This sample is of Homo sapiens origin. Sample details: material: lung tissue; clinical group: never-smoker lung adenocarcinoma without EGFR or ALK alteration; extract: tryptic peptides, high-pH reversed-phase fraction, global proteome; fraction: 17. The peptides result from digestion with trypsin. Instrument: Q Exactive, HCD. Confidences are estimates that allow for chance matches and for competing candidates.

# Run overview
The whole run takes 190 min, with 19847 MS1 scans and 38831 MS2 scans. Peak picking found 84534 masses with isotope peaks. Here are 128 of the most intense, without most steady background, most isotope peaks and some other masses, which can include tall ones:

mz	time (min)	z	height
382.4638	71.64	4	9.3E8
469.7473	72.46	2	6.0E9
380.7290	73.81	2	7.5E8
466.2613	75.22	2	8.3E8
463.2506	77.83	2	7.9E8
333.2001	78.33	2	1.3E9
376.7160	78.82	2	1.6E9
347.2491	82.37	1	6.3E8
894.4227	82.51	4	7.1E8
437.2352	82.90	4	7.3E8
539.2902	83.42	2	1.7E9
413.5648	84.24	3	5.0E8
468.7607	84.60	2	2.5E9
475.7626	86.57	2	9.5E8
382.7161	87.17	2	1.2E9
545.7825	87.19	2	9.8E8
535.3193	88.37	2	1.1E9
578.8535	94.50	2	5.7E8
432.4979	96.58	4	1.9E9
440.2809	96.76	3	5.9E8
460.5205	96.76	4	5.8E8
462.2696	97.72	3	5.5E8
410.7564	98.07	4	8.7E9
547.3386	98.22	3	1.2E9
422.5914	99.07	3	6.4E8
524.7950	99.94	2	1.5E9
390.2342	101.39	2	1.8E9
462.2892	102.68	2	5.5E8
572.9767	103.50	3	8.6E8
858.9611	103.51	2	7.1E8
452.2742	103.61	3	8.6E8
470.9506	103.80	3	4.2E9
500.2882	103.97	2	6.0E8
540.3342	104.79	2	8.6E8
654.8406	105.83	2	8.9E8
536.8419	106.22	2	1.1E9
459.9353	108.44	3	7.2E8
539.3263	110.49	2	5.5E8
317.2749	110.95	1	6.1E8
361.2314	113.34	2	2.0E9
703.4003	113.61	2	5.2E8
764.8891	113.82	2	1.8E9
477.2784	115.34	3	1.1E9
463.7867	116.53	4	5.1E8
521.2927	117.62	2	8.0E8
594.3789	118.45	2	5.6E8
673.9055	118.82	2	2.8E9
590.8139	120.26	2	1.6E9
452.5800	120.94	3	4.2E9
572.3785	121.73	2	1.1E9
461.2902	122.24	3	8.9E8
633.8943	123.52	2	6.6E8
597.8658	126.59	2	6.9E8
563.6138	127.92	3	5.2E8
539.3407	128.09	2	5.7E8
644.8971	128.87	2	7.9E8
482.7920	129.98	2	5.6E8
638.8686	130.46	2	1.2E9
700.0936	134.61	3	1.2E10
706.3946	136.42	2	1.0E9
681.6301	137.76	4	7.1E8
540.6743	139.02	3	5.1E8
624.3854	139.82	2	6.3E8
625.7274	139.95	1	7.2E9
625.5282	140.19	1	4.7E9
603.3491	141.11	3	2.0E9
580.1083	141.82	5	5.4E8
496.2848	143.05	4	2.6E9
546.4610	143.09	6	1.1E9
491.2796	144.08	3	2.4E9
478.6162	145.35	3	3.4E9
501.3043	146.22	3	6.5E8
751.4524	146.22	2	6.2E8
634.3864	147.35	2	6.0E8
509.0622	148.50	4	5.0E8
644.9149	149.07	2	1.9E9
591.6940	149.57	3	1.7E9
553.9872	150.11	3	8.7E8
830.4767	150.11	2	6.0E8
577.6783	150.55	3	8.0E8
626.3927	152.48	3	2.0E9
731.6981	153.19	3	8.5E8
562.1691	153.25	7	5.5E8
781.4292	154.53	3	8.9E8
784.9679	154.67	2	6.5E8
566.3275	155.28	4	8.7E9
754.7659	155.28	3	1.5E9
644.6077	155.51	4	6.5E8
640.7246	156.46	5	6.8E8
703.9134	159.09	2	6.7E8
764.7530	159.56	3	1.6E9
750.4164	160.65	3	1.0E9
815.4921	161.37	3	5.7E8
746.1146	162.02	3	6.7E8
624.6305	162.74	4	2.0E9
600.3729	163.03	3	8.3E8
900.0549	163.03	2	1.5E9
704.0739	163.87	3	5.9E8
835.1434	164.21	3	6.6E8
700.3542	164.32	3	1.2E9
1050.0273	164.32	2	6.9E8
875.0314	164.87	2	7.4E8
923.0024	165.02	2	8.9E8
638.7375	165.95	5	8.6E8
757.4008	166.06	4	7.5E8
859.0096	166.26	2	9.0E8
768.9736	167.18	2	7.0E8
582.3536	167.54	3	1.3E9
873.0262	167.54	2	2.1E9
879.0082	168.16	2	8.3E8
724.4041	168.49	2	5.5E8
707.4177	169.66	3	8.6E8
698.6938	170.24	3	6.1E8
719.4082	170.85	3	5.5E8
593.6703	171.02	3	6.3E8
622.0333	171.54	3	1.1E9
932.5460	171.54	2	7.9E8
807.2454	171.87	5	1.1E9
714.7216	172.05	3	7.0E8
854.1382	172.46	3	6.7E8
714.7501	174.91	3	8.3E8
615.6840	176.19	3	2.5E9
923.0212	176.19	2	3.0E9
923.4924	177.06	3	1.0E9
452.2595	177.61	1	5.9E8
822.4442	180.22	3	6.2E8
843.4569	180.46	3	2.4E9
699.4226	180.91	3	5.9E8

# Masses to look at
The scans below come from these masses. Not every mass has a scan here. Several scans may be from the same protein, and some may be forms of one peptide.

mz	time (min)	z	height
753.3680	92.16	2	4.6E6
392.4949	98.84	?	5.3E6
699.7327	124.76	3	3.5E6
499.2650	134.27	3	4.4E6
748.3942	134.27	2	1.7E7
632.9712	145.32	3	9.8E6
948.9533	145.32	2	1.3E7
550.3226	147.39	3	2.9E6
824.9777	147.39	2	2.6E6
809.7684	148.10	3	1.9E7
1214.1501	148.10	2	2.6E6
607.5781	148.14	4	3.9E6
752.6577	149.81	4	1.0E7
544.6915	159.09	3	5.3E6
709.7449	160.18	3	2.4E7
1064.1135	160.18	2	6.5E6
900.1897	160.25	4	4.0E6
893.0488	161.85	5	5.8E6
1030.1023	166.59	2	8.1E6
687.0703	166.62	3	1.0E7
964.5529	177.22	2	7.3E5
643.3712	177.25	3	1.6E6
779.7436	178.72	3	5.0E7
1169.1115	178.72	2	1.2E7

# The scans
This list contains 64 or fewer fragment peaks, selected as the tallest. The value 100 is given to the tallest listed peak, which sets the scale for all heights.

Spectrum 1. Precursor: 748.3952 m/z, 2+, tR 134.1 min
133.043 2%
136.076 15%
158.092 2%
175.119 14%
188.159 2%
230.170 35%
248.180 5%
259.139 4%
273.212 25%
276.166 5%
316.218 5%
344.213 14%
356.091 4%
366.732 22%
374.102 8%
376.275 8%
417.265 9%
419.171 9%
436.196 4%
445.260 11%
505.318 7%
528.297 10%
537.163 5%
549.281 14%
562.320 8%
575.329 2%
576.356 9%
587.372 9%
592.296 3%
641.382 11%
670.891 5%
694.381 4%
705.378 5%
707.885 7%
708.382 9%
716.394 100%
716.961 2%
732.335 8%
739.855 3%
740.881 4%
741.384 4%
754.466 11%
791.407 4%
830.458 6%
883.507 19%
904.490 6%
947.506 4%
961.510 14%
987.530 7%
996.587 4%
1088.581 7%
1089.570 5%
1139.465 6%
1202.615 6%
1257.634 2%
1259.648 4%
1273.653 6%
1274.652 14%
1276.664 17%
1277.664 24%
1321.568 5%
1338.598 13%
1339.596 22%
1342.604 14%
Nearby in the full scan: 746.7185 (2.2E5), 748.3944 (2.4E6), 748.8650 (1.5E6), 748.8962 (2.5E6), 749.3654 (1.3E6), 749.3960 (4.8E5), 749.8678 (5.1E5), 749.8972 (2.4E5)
Candidates:
1. [TMT6plex]-NTM[Oxidation]ILEIC[Carbamidomethyl]TR - 99%
Explained peaks: 133.04 = immonium C(cam), 158.09 = y1-NH3, 175.12 = y1, 230.17 = intact tag, 259.14 = y2-NH3, 276.17 = y2, 316.22 = a1, 344.21 = b1, 417.27 = a2, 419.17 = y3-NH3, 436.20 = y3, 445.26 = b2, 528.30 = b3-CH4SO, 549.28 = y4, 592.30 = b3, 641.38 = b4-CH4SO, 705.38 = b4, 716.39 = parent-CH4SO 2+, 754.47 = b5-CH4SO, 791.41 = y6, 883.51 = b6-CH4SO, 904.49 = y7, 947.51 = b6, 987.53 = y8-CH4SO, 996.59 = b7-CH4SO, 1088.58 = y9-CH4SO, 1202.62 = b8-H2O

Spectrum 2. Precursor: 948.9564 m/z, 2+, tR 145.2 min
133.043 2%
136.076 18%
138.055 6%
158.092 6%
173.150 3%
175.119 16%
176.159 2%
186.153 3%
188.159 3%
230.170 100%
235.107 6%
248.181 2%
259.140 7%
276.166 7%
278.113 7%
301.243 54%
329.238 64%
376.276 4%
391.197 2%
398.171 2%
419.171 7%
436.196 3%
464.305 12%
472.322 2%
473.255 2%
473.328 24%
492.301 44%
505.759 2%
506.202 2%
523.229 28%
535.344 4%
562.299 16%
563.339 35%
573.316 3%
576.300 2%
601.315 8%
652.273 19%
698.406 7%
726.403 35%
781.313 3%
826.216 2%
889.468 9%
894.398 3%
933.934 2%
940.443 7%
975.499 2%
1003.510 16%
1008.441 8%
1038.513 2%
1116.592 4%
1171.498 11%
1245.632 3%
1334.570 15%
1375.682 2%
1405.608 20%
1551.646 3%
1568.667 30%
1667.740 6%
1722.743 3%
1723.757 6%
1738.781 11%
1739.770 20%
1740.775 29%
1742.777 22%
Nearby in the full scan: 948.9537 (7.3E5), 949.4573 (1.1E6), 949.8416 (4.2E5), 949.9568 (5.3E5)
Candidates:
1. [TMT6plex]-VYAYYNLEESC[Carbamidomethyl]TR - 99%
Explained peaks: 133.04 = immonium C(cam), 136.08 = immonium Y, 158.09 = y1-NH3, 175.12 = y1, 230.17 = intact tag, 235.11 = internal YA, 259.14 = y2-NH3, 276.17 = y2, 278.11 = internal YN, 301.24 = a1, 329.24 = b1, 391.20 = internal YNL, 398.17 = internal YAY, 419.17 = y3-NH3, 436.20 = y3, 464.31 = a2, 492.30 = b2, 506.20 = y4-NH3, 523.23 = y4, 535.34 = a3, 563.34 = b3, 652.27 = y5, 698.41 = a4, 726.40 = b4, 781.31 = y6, 889.47 = b5, 894.40 = y7, 940.44 = parent-NH3 2+, 1003.51 = b6, 1008.44 = y8, 1116.59 = b7, 1171.50 = y9, 1245.63 = b8, 1334.57 = y10, 1405.61 = y11, 1551.65 = y12-NH3, 1568.67 = y12

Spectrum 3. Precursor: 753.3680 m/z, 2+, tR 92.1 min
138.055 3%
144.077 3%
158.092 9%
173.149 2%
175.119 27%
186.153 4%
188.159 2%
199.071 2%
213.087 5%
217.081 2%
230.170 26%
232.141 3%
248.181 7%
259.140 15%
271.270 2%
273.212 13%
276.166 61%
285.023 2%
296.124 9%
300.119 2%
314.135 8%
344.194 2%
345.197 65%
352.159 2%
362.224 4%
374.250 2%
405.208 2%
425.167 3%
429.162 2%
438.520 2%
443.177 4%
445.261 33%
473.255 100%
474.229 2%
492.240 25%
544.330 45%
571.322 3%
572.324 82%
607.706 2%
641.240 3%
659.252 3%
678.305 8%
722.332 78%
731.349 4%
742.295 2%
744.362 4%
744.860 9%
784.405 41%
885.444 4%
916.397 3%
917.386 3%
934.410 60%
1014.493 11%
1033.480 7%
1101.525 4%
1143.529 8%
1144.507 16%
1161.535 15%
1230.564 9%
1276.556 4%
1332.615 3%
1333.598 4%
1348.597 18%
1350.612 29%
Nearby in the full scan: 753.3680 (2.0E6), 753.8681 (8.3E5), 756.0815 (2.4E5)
Candidates:
1. [TMT6plex]-DQVPDTESETR - 99%
Explained peaks: 158.09 = y1-NH3, 175.12 = y1, 199.07 = internal DT-H2O, 213.09 = internal PD, 217.08 = internal DT, 230.17 = intact tag, 259.14 = y2-NH3, 276.17 = y2, 296.12 = internal PDT-H2O, 314.14 = internal PDT, 345.20 = b1, 405.21 = y3, 443.18 = internal PDTE, 445.26 = a2, 473.26 = b2, 474.23 = y4-H2O, 492.24 = y4, 544.33 = a3, 572.32 = b3, 659.25 = internal PDTESE, 722.33 = y6, 744.36 = parent-H2O 2+, 744.86 = parent-NH3 2+, 784.41 = b5, 885.44 = b6, 916.40 = y8-H2O, 917.39 = y8-NH3, 934.41 = y8, 1014.49 = b7, 1033.48 = y9, 1101.53 = b8, 1143.53 = y10-H2O, 1144.51 = y10-NH3, 1161.54 = y10, 1230.56 = b9

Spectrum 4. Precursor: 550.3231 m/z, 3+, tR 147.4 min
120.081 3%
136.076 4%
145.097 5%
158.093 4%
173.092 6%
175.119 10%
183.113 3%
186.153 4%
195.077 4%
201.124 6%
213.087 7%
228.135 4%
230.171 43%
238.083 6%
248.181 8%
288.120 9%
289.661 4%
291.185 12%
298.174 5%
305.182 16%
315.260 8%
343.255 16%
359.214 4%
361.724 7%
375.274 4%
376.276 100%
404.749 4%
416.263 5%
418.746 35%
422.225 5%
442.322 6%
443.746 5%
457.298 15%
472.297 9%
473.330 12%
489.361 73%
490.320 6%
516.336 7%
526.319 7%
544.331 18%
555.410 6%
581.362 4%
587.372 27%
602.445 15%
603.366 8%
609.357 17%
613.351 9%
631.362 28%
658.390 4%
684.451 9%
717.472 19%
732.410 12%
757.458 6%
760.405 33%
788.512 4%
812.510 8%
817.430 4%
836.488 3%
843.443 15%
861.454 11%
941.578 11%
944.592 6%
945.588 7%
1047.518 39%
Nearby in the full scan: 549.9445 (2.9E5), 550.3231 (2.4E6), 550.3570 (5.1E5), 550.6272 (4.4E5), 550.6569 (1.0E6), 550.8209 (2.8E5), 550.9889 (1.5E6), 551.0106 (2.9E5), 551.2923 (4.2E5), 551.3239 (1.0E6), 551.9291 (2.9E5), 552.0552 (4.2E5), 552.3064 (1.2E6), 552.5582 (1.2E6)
Candidates:
1. [TMT6plex]-LNSSETADLLK[TMT6plex] - 99%
Explained peaks: 145.10 = internal TA-CO, 173.09 = internal TA, 230.17 = intact tag, 288.12 = internal TAD, 315.26 = a1, 343.26 = b1, 376.28 = y1, 457.30 = b2, 489.36 = y2, 516.34 = a3, 526.32 = b3-H2O, 544.33 = b3, 602.45 = y3, 603.37 = a4, 613.35 = b4-H2O, 631.36 = b4, 717.47 = y4, 732.41 = a5, 760.41 = b5, 788.51 = y5, 843.44 = b6-H2O, 861.45 = b6, 1047.52 = b8

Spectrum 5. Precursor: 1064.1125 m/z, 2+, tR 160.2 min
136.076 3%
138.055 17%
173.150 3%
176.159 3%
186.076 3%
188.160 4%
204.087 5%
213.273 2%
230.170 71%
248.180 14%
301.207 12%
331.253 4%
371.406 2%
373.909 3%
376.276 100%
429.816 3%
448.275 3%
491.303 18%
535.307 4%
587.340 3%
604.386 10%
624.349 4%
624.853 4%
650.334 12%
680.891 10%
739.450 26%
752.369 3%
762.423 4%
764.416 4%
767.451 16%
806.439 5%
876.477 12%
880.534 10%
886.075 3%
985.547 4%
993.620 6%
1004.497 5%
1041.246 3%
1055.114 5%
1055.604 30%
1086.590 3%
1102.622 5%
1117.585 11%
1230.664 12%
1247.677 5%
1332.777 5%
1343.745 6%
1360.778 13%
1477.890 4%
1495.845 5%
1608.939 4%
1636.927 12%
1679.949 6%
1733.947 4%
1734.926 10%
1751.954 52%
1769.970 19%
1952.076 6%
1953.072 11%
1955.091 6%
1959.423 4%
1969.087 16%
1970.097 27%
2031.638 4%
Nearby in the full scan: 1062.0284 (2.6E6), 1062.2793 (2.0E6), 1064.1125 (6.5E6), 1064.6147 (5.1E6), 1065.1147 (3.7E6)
Candidates:
1. [TMT6plex]-AFSDRNTLIIYLDK[TMT6plex] - 99%
Explained peaks: 136.08 = immonium Y, 230.17 = intact tag, 301.21 = b1, 376.28 = y1, 448.28 = b2, 491.30 = y2, 535.31 = b3, 604.39 = y3, 624.35 = b9 2+, 624.85 = b9 2+ isotope, 650.33 = b4, 680.89 = b10 2+, 739.45 = y10 2+, 762.42 = b11 2+, 767.45 = y4, 806.44 = b5, 876.48 = b13 2+, 880.53 = y5, 993.62 = y6, 1004.50 = b7-NH3, 1055.11 = parent-H2O 2+, 1055.60 = parent-NH3 2+, 1117.59 = b8-NH3, 1230.66 = b9-NH3, 1332.78 = a10, 1343.75 = b10-NH3, 1360.78 = b10, 1477.89 = y10, 1608.94 = a12, 1636.93 = b12, 1679.95 = y12, 1733.95 = b13-H2O, 1734.93 = b13-NH3, 1751.95 = b13

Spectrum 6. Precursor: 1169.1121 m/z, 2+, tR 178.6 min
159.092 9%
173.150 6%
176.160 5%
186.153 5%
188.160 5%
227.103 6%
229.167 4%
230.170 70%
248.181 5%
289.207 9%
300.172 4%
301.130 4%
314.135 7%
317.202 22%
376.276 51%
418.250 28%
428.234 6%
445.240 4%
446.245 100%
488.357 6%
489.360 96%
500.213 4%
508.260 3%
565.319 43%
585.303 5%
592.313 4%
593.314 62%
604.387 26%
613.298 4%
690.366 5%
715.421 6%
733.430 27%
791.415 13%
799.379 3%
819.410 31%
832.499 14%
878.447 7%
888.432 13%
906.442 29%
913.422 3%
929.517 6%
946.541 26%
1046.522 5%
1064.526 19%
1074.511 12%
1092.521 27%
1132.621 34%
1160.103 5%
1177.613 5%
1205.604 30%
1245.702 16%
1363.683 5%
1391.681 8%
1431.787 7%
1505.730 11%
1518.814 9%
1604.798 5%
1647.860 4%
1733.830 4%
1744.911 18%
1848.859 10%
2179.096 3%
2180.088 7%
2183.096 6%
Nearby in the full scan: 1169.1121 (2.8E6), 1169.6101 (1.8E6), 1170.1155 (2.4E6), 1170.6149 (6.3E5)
Candidates:
1. [TMT6plex]-SEFPESWLWNVEDLK[TMT6plex] - 99%
Explained peaks: 159.09 = immonium W, 227.10 = internal PE, 230.17 = intact tag, 289.21 = a1, 300.17 = internal WL, 301.13 = internal WN, 314.14 = internal PES, 317.20 = b1, 376.28 = y1, 418.25 = a2, 428.23 = b2-H2O, 446.25 = b2, 489.36 = y2, 500.21 = internal PESW, 565.32 = a3, 593.31 = b3, 604.39 = y3, 613.30 = internal PESWL, 690.37 = b4, 715.42 = y4-H2O, 733.43 = y4, 791.42 = a5, 799.38 = internal PESWLW, 819.41 = b5, 832.50 = y5, 878.45 = a6, 888.43 = b6-H2O, 906.44 = b6, 929.52 = y6-NH3, 946.54 = y6, 1064.53 = a7, 1074.51 = b7-H2O, 1092.52 = b7, 1132.62 = y7, 1160.10 = parent-H2O 2+, 1177.61 = a8, 1205.60 = b8, 1245.70 = y8, 1363.68 = a9, 1391.68 = b9, 1431.79 = y9, 1505.73 = b10, 1518.81 = y10, 1604.80 = b11, 1647.86 = y11, 1733.83 = b12, 1744.91 = y12, 1848.86 = b13

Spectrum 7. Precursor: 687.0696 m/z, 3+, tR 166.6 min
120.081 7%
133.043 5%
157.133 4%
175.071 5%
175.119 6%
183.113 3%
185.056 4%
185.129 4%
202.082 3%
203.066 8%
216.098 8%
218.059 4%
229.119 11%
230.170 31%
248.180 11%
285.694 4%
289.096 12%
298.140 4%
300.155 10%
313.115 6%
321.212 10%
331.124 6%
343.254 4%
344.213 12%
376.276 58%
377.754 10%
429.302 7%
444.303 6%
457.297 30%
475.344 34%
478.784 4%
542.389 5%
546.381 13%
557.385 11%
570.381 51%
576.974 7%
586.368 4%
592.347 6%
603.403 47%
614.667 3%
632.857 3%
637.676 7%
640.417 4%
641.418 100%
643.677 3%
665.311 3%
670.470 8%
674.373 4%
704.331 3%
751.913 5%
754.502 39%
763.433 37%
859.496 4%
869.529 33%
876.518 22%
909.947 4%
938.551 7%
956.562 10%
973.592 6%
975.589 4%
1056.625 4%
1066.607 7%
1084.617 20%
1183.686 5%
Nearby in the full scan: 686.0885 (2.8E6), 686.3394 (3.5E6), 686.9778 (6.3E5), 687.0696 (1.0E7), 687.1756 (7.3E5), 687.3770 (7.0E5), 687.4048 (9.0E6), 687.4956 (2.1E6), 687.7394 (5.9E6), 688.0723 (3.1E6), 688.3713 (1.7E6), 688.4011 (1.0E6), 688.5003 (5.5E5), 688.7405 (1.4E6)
Candidates:
1. [TMT6plex]-NLIAIDSQVLC[Carbamidomethyl]GAVK[TMT6plex] - 99%
Explained peaks: 133.04 = immonium C(cam), 157.13 = internal IA-CO, 175.07 = internal DS-CO, 185.06 = internal DS-H2O, 185.13 = internal IA, 203.07 = internal DS, 216.10 = internal SQ, 218.06 = internal C[Carbamidomethyl]G, 229.12 = internal ID, 230.17 = intact tag, 289.10 = internal C[Carbamidomethyl]GA, 300.16 = internal AID, 313.12 = internal DSQ-H2O, 331.12 = internal DSQ, 344.21 = b1, 376.28 = y1, 429.30 = a2, 457.30 = b2, 475.34 = y2, 542.39 = a3, 546.38 = y3, 570.38 = b3, 603.40 = y4, 641.42 = b4, 754.50 = b5, 763.43 = y5, 859.50 = y6-NH3, 869.53 = b6, 876.52 = y6, 938.55 = b7-H2O, 956.56 = b7, 975.59 = y7, 1056.63 = a8, 1066.61 = b8-H2O, 1084.62 = b8, 1183.69 = b9

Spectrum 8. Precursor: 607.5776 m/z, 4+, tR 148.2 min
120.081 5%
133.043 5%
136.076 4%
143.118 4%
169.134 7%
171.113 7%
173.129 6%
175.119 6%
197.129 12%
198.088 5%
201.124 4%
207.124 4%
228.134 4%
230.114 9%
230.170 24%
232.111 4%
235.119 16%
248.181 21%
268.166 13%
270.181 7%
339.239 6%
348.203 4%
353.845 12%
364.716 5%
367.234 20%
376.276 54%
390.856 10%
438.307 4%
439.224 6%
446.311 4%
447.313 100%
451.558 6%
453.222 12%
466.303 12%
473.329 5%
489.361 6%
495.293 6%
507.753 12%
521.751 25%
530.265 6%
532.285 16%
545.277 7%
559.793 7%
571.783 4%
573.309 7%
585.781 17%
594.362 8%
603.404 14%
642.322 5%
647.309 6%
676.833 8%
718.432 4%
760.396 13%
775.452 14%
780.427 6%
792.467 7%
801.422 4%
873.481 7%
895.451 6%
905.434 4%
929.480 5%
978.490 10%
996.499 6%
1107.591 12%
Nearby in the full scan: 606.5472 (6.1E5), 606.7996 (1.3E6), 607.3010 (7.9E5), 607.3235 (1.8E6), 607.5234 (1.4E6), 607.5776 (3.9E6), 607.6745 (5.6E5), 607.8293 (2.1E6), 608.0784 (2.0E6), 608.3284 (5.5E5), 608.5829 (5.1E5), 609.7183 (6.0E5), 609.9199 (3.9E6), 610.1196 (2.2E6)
Candidates:
1. VPVAVQGEDTVQSLTQGDGVAK[TMT6plex] - 99%
Explained peaks: 143.12 = internal VA-CO, 169.13 = a2, 171.11 = internal VA, 173.13 = internal TV-CO, 197.13 = b2, 201.12 = internal TV, 228.13 = internal VQ, 230.11 = internal TQ, 230.17 = intact tag, 268.17 = internal PVA, 270.18 = internal VAV, 339.24 = a4, 367.23 = b4, 376.28 = y1, 438.31 = a5, 447.31 = y2, 466.30 = b5, 495.29 = internal PVAVQ, 594.36 = b6, 603.40 = y4, 718.43 = y5, 775.45 = y6, 780.43 = b8, 895.45 = b9, 978.49 = b10-H2O, 996.50 = b10

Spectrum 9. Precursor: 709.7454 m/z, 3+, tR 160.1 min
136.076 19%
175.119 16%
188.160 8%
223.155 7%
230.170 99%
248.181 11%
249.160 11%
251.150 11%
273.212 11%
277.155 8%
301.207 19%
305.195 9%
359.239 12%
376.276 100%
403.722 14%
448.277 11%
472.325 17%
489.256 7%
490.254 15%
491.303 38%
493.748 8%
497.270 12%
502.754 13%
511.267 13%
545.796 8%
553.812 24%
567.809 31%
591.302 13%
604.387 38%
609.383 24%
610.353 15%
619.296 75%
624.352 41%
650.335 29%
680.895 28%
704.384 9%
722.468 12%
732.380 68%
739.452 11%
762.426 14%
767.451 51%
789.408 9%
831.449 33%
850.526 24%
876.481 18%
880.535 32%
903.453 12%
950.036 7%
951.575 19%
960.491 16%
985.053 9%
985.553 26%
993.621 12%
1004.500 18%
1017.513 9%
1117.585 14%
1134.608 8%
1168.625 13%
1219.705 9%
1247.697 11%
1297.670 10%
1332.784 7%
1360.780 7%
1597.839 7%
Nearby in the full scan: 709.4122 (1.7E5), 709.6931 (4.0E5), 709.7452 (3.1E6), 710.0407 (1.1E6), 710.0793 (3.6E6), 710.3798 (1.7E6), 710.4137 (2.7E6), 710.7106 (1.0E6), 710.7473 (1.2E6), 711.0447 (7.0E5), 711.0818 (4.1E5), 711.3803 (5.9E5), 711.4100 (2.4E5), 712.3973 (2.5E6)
Same neutral mass as scan 5, at another charge and at about the same time. The peaks in common include scan 5's b13 2+, y1, y2, y3, y4, y5, y6 and y10 2+.
Candidates:
1. [TMT6plex]-AFSDRNTLIIYLDK[TMT6plex] - 99%
Explained peaks: 136.08 = immonium Y, 230.17 = intact tag, 249.16 = internal IY-CO, 273.21 = a1, 277.16 = internal IY, 301.21 = b1, 376.28 = y1, 403.72 = b5 2+, 448.28 = b2, 491.30 = y2, 502.75 = b7-NH3 2+, 511.27 = b7 2+, 567.81 = b8 2+, 604.39 = y3, 624.35 = b9 2+, 650.34 = b4, 680.90 = b10 2+, 739.45 = y10 2+, 762.43 = b11 2+, 767.45 = y4, 789.41 = b5-NH3, 876.48 = b13 2+, 880.54 = y5, 903.45 = b6-NH3, 993.62 = y6, 1004.50 = b7-NH3, 1117.59 = b8-NH3, 1134.61 = b8, 1219.71 = a9, 1247.70 = b9, 1332.78 = a10, 1360.78 = b10

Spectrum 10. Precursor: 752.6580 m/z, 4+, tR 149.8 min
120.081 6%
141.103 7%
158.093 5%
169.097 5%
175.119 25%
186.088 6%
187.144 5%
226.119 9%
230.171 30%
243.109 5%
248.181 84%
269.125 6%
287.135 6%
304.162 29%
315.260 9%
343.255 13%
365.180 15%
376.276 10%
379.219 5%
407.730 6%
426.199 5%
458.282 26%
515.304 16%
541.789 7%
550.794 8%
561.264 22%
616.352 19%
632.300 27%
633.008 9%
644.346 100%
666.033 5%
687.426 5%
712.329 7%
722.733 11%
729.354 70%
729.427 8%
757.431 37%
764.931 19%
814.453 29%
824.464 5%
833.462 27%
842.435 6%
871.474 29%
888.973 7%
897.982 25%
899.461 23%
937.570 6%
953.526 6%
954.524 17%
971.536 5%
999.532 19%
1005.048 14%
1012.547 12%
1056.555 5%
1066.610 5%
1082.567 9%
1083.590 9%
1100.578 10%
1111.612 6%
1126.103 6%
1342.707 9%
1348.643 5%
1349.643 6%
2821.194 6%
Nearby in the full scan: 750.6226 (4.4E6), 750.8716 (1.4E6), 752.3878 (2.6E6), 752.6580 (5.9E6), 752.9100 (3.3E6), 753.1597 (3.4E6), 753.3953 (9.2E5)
Candidates:
1. [TMT6plex]-LDGELGGQTLEHSTVLGLPAGAEERAR isolated at M+2 - 90%
Explained peaks: 158.09 = y1-NH3, 175.12 = y1, 226.12 = internal PAG, 230.17 = intact tag, 243.11 = internal GGQ, 269.13 = internal GQT-H2O, 287.14 = internal GQT, 315.26 = a1, 343.26 = b1, 426.20 = internal PAGAE, 458.28 = b2, 515.30 = b3, 616.35 = a4, 644.35 = b4, 757.43 = b5, 814.45 = b6, 871.47 = b7, 971.54 = a8, 999.53 = b8, 1082.57 = b9-H2O, 1100.58 = b9, 1342.71 = b11

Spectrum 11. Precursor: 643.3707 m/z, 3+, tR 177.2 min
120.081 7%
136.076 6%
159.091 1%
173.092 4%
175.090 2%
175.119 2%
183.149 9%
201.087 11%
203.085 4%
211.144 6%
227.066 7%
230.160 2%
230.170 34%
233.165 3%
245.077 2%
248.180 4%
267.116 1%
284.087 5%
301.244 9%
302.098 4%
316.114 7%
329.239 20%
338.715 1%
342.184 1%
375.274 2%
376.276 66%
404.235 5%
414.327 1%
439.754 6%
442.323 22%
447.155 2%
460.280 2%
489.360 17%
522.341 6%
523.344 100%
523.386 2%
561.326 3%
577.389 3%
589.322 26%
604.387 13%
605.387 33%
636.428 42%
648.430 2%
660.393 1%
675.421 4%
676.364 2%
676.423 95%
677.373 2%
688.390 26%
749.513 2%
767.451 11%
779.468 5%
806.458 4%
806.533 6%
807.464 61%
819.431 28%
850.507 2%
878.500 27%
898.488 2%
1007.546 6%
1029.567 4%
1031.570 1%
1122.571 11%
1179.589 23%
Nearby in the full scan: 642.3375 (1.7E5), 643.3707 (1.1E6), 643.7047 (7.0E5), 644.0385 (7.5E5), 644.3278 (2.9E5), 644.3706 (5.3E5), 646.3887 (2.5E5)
Candidates:
1. [TMT6plex]-VIYAMAEDGLLFK[TMT6plex] - 99%
Explained peaks: 120.08 = immonium F, 136.08 = immonium Y, 173.09 = internal AE-CO, 175.09 = internal AM-CO, 201.09 = internal AE, 203.09 = internal AM, 227.07 = internal ED-H2O, 230.17 = intact tag, 245.08 = internal ED, 284.09 = internal EDG-H2O, 301.24 = a1, 302.10 = internal EDG, 316.11 = internal AED, 329.24 = b1, 376.28 = y1, 414.33 = a2, 442.32 = b2, 447.16 = internal MAED, 523.34 = y2, 561.33 = y8 2+, 577.39 = a3, 605.39 = b3, 636.43 = y3, 648.43 = a4, 676.42 = b4, 749.51 = y4, 779.47 = a5, 806.53 = y5, 807.46 = b5, 850.51 = a6, 878.50 = b6, 1007.55 = b7, 1122.57 = b8, 1179.59 = b9

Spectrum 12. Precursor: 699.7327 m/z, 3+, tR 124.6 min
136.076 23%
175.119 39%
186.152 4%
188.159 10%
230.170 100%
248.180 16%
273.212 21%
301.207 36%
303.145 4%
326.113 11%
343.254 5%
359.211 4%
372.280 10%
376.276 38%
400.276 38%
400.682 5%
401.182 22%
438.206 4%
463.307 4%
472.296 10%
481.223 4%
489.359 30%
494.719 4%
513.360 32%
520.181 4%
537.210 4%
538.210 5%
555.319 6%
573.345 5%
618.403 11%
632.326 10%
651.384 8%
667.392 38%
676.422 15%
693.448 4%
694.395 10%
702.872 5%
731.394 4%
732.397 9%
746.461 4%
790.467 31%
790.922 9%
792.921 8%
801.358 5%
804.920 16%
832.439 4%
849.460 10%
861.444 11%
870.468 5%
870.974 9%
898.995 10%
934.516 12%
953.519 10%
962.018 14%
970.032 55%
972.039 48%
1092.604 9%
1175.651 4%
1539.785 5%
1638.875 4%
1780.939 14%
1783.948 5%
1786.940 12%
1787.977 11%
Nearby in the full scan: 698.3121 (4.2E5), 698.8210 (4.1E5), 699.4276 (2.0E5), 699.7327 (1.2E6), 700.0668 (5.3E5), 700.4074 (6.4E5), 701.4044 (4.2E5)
Candidates:
1. [TMT6plex]-AVLYNYRQNQELK[TMT6plex] - 99%
Explained peaks: 136.08 = immonium Y, 230.17 = intact tag, 273.21 = a1, 301.21 = b1, 372.28 = a2, 376.28 = y1, 400.28 = b2, 489.36 = y2, 513.36 = b3, 555.32 = b7 2+, 618.40 = y3, 676.42 = b4, 702.87 = y9-NH3 2+, 731.39 = b10-H2O 2+, 746.46 = y4, 790.47 = b5, 792.92 = y10 2+, 804.92 = b11 2+, 849.46 = y11 2+, 899.00 = y12 2+, 1092.60 = b7-NH3

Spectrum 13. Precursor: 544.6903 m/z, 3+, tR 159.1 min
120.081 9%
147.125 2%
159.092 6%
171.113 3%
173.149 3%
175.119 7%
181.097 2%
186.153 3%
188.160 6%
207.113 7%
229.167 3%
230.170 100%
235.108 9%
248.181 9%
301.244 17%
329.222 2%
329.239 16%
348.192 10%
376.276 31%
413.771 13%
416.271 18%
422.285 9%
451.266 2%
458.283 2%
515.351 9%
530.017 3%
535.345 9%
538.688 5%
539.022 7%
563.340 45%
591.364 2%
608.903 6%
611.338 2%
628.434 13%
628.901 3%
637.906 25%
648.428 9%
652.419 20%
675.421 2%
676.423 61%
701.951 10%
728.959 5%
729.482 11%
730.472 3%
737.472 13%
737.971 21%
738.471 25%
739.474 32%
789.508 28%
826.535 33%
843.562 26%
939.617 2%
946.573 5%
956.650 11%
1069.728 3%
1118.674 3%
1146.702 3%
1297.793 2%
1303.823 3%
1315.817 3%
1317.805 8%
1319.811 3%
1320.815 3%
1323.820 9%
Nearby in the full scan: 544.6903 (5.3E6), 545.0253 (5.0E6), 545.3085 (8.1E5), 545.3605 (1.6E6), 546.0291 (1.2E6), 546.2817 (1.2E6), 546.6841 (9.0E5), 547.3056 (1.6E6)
Candidates:
1. [TMT6plex]-VSFLLPTLRK[TMT6plex] - 99%
Explained peaks: 120.08 = immonium F, 207.11 = internal SF-CO, 230.17 = intact tag, 235.11 = internal SF, 301.24 = a1, 329.24 = b1, 348.19 = internal SFL, 376.28 = y1, 413.77 = y5-NH3 2+, 416.27 = b2, 422.29 = y5 2+, 515.35 = y2-NH3, 535.35 = a3, 538.69 = parent-H2O 3+, 539.02 = parent-NH3 3+, 563.34 = b3, 608.90 = y8 2+, 628.43 = y3-NH3, 628.90 = b9 2+, 648.43 = a4, 652.42 = y9 2+, 676.42 = b4, 729.48 = y4-NH3, 789.51 = b5, 826.54 = y5-NH3, 843.56 = y5, 939.62 = y6-NH3, 956.65 = y6, 1069.73 = y7, 1303.82 = y9

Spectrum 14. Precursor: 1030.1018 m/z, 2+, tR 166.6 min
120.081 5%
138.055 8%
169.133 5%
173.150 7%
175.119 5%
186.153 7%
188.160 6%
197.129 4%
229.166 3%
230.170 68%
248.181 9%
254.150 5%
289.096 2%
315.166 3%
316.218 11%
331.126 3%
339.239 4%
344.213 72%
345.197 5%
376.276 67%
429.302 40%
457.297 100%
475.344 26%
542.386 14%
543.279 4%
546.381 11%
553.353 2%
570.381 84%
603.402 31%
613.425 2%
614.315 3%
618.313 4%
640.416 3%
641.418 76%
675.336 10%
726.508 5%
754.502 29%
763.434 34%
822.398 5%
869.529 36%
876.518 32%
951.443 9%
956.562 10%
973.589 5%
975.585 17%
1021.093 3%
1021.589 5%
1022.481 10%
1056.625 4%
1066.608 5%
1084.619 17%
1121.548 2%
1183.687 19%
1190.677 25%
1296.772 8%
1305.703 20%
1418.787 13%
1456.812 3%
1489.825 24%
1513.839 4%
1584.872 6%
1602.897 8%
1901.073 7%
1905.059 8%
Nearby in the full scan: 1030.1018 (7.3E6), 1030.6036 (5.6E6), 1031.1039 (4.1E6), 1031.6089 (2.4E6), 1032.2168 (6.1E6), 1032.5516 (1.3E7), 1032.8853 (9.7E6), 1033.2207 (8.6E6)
The same neutral mass as scan 7, in a different charge state and at about the same time. Recurring here: that scan's b9, y1, y2, y3, y4, y5, y6 and y7.
Candidates:
1. [TMT6plex]-NLIAIDSQVLC[Carbamidomethyl]GAVK[TMT6plex] - 99%
Explained peaks: 230.17 = intact tag, 289.10 = internal C[Carbamidomethyl]GA, 315.17 = internal SQV, 316.22 = a1, 331.13 = internal DSQ, 344.21 = b1, 376.28 = y1, 429.30 = a2, 457.30 = b2, 475.34 = y2, 542.39 = a3, 546.38 = y3, 553.35 = b3-NH3, 570.38 = b3, 603.40 = y4, 613.43 = a4, 641.42 = b4, 726.51 = a5, 754.50 = b5, 763.43 = y5, 869.53 = b6, 876.52 = y6, 956.56 = b7, 975.59 = y7, 1021.09 = parent-H2O 2+, 1021.59 = parent-NH3 2+, 1056.63 = a8, 1066.61 = b8-H2O, 1084.62 = b8, 1183.69 = b9, 1190.68 = y9, 1296.77 = b10, 1305.70 = y10, 1418.79 = y11, 1456.81 = b11, 1489.83 = y12, 1584.87 = b13, 1602.90 = y13

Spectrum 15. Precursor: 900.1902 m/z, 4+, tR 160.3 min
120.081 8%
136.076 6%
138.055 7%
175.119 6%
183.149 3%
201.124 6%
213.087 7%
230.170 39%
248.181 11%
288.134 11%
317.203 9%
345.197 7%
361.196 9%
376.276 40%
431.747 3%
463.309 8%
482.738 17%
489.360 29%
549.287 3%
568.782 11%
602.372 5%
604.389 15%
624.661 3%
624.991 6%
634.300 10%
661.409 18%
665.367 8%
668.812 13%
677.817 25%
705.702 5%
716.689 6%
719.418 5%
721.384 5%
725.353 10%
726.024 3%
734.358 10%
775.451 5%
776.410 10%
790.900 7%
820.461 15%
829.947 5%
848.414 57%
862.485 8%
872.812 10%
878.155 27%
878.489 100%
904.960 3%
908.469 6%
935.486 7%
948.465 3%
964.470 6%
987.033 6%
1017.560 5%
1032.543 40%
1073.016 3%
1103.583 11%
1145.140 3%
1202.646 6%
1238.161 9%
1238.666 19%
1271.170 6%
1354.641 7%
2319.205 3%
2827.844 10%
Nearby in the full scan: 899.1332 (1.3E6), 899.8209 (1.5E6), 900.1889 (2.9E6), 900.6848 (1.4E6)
Candidates:
1. [TMT6plex]-YRGDQDATMSILDISM[Oxidation]M[Oxidation]TGFAPDTDDLK[TMT6plex] - 90%
Explained peaks: 120.08 = immonium F, 136.08 = immonium Y, 201.12 = internal SI, 213.09 = internal PD, 230.17 = intact tag, 361.20 = b4 2+, 376.28 = y1, 482.74 = b6 2+, 489.36 = y2, 568.78 = b8 2+, 604.39 = y3, 634.30 = b9 2+, 668.81 = b10-H2O 2+, 677.82 = b10 2+, 719.42 = y4, 721.38 = b4, 725.35 = b11-H2O 2+, 734.36 = b11 2+, 790.90 = b12 2+, 820.46 = y5, 848.41 = b13 2+, 904.96 = b14 2+, 935.49 = y6, 948.47 = b15 2+, 964.47 = b6, 1032.54 = y7, 1103.58 = y8, 1354.64 = b10

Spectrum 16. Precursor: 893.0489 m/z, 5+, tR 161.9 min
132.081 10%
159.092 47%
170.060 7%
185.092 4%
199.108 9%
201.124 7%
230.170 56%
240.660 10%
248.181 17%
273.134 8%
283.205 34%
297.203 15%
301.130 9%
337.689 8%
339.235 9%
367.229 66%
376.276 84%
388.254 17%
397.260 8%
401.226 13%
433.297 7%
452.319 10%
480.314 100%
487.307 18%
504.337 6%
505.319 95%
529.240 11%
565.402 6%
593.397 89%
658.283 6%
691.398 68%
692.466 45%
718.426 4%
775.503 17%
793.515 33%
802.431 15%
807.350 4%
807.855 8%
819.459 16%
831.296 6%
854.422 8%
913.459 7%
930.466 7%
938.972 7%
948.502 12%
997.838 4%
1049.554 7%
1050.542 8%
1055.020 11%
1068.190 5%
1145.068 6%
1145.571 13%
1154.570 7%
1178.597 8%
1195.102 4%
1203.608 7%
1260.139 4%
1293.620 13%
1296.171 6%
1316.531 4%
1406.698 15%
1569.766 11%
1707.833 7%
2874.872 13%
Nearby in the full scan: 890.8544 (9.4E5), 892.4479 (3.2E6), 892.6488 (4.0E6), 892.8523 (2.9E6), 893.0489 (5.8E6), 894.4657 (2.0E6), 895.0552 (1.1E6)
Candidates:
1. [TMT6plex]-HLIVTPSGC[Carbamidomethyl]GEQNM[Oxidation]IGMTPTVIAVHYLDETEQWEK[TMT6plex] isolated at M+3 - 45%
2. [TMT6plex]-HLIVTPSGC[Carbamidomethyl]GEQN[Deamidated]M[Oxidation]IGMTPTVIAVHYLDETEQWEK[TMT6plex] isolated at M+2 - 25%
3. [TMT6plex]-HLIVTPSGC[Carbamidomethyl]GEQNMIGM[Oxidation]TPTVIAVHYLDETEQWEK[TMT6plex] isolated at M+3 - 10%
4. [TMT6plex]-HLIVTP[Oxidation]SGC[Carbamidomethyl]GEQNMIGMTPTVIAVHYLDETEQWEK[TMT6plex] isolated at M+3 - 5%
Explained peaks (best match): 159.09 = immonium W, 185.09 = internal PS, 199.11 = internal TP, 201.12 = internal VT, 230.17 = intact tag, 240.66 = b2 2+, 273.13 = internal HY-CO, 297.20 = b3 2+, 301.13 = internal HY, 337.69 = y3-NH3 2+, 339.24 = a1, 367.23 = b1, 376.28 = y1, 388.25 = b5-H2O 2+, 397.26 = b5 2+, 401.23 = y4-H2O 2+, 452.32 = a2, 480.31 = b2, 487.31 = y2-H2O, 505.32 = y2, 529.24 = internal HYLD, 565.40 = a3, 593.40 = b3, 691.40 = y3, 692.47 = b4, 775.50 = b5-H2O, 793.52 = b5, 802.43 = y4-NH3, 819.46 = y4, 938.97 = y13 2+, 948.50 = y5, 1049.55 = y6, 1178.60 = y7, 1260.14 = y19 2+, 1293.62 = y8, 1406.70 = y9, 1569.77 = y10

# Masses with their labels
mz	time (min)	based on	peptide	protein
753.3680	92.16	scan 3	[TMT6plex]-DQVPDTESETR	C3
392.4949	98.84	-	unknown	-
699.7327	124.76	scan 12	[TMT6plex]-AVLYNYRQNQELK[TMT6plex]	C3
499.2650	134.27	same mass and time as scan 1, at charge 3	[TMT6plex]-NTM[Oxidation]ILEIC[Carbamidomethyl]TR	C3
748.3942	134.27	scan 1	[TMT6plex]-NTM[Oxidation]ILEIC[Carbamidomethyl]TR	C3
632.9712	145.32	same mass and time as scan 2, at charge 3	[TMT6plex]-VYAYYNLEESC[Carbamidomethyl]TR	C3
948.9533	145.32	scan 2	[TMT6plex]-VYAYYNLEESC[Carbamidomethyl]TR	C3
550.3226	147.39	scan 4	[TMT6plex]-LNSSETADLLK[TMT6plex]	TMF1
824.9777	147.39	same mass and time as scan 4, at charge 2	[TMT6plex]-LNSSETADLLK[TMT6plex]	TMF1
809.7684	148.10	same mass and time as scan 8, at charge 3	VPVAVQGEDTVQSLTQGDGVAK[TMT6plex]	C3
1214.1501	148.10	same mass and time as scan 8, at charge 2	VPVAVQGEDTVQSLTQGDGVAK[TMT6plex]	C3
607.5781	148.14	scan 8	VPVAVQGEDTVQSLTQGDGVAK[TMT6plex]	C3
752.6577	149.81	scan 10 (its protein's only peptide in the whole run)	[TMT6plex]-LDGELGGQTLEHSTVLGLPAGAEERAR isolated at M+2	TUBGCP2 (rests on one peptide)
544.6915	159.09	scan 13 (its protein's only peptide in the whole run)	[TMT6plex]-VSFLLPTLRK[TMT6plex]	LRWD1 (rests on one peptide)
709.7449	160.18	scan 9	[TMT6plex]-AFSDRNTLIIYLDK[TMT6plex]	C3
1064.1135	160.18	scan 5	[TMT6plex]-AFSDRNTLIIYLDK[TMT6plex]	C3
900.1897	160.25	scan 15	[TMT6plex]-YRGDQDATMSILDISM[Oxidation]M[Oxidation]TGFAPDTDDLK[TMT6plex]	C3
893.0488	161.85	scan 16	[TMT6plex]-HLIVTPSGC[Carbamidomethyl]GEQNM[Oxidation]IGMTPTVIAVHYLDETEQWEK[TMT6plex] isolated at M+3 (modification uncertain)	C3
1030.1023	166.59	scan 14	[TMT6plex]-NLIAIDSQVLC[Carbamidomethyl]GAVK[TMT6plex]	C3
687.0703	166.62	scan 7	[TMT6plex]-NLIAIDSQVLC[Carbamidomethyl]GAVK[TMT6plex]	C3
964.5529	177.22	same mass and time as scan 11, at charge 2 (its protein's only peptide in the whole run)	[TMT6plex]-VIYAMAEDGLLFK[TMT6plex]	SLC7A1 (or a close relative) (rests on one peptide)
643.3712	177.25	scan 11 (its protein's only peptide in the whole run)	[TMT6plex]-VIYAMAEDGLLFK[TMT6plex]	SLC7A1 (or a close relative) (rests on one peptide)
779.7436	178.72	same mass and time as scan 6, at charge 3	[TMT6plex]-SEFPESWLWNVEDLK[TMT6plex]	C3
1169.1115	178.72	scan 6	[TMT6plex]-SEFPESWLWNVEDLK[TMT6plex]	C3

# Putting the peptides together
- Scans 1, 2, 3, 5, 6, 7, 8, 9, 12, 14, 15 and 16: 10 peptides of Complement C3 (C3, P01024). These scans cover residues 387-408, 765-779, 849-861, 969-979, 1002-1036, 1091-1105, 1382-1419, 1437-1450 and 1479-1491 of its 1663 residues.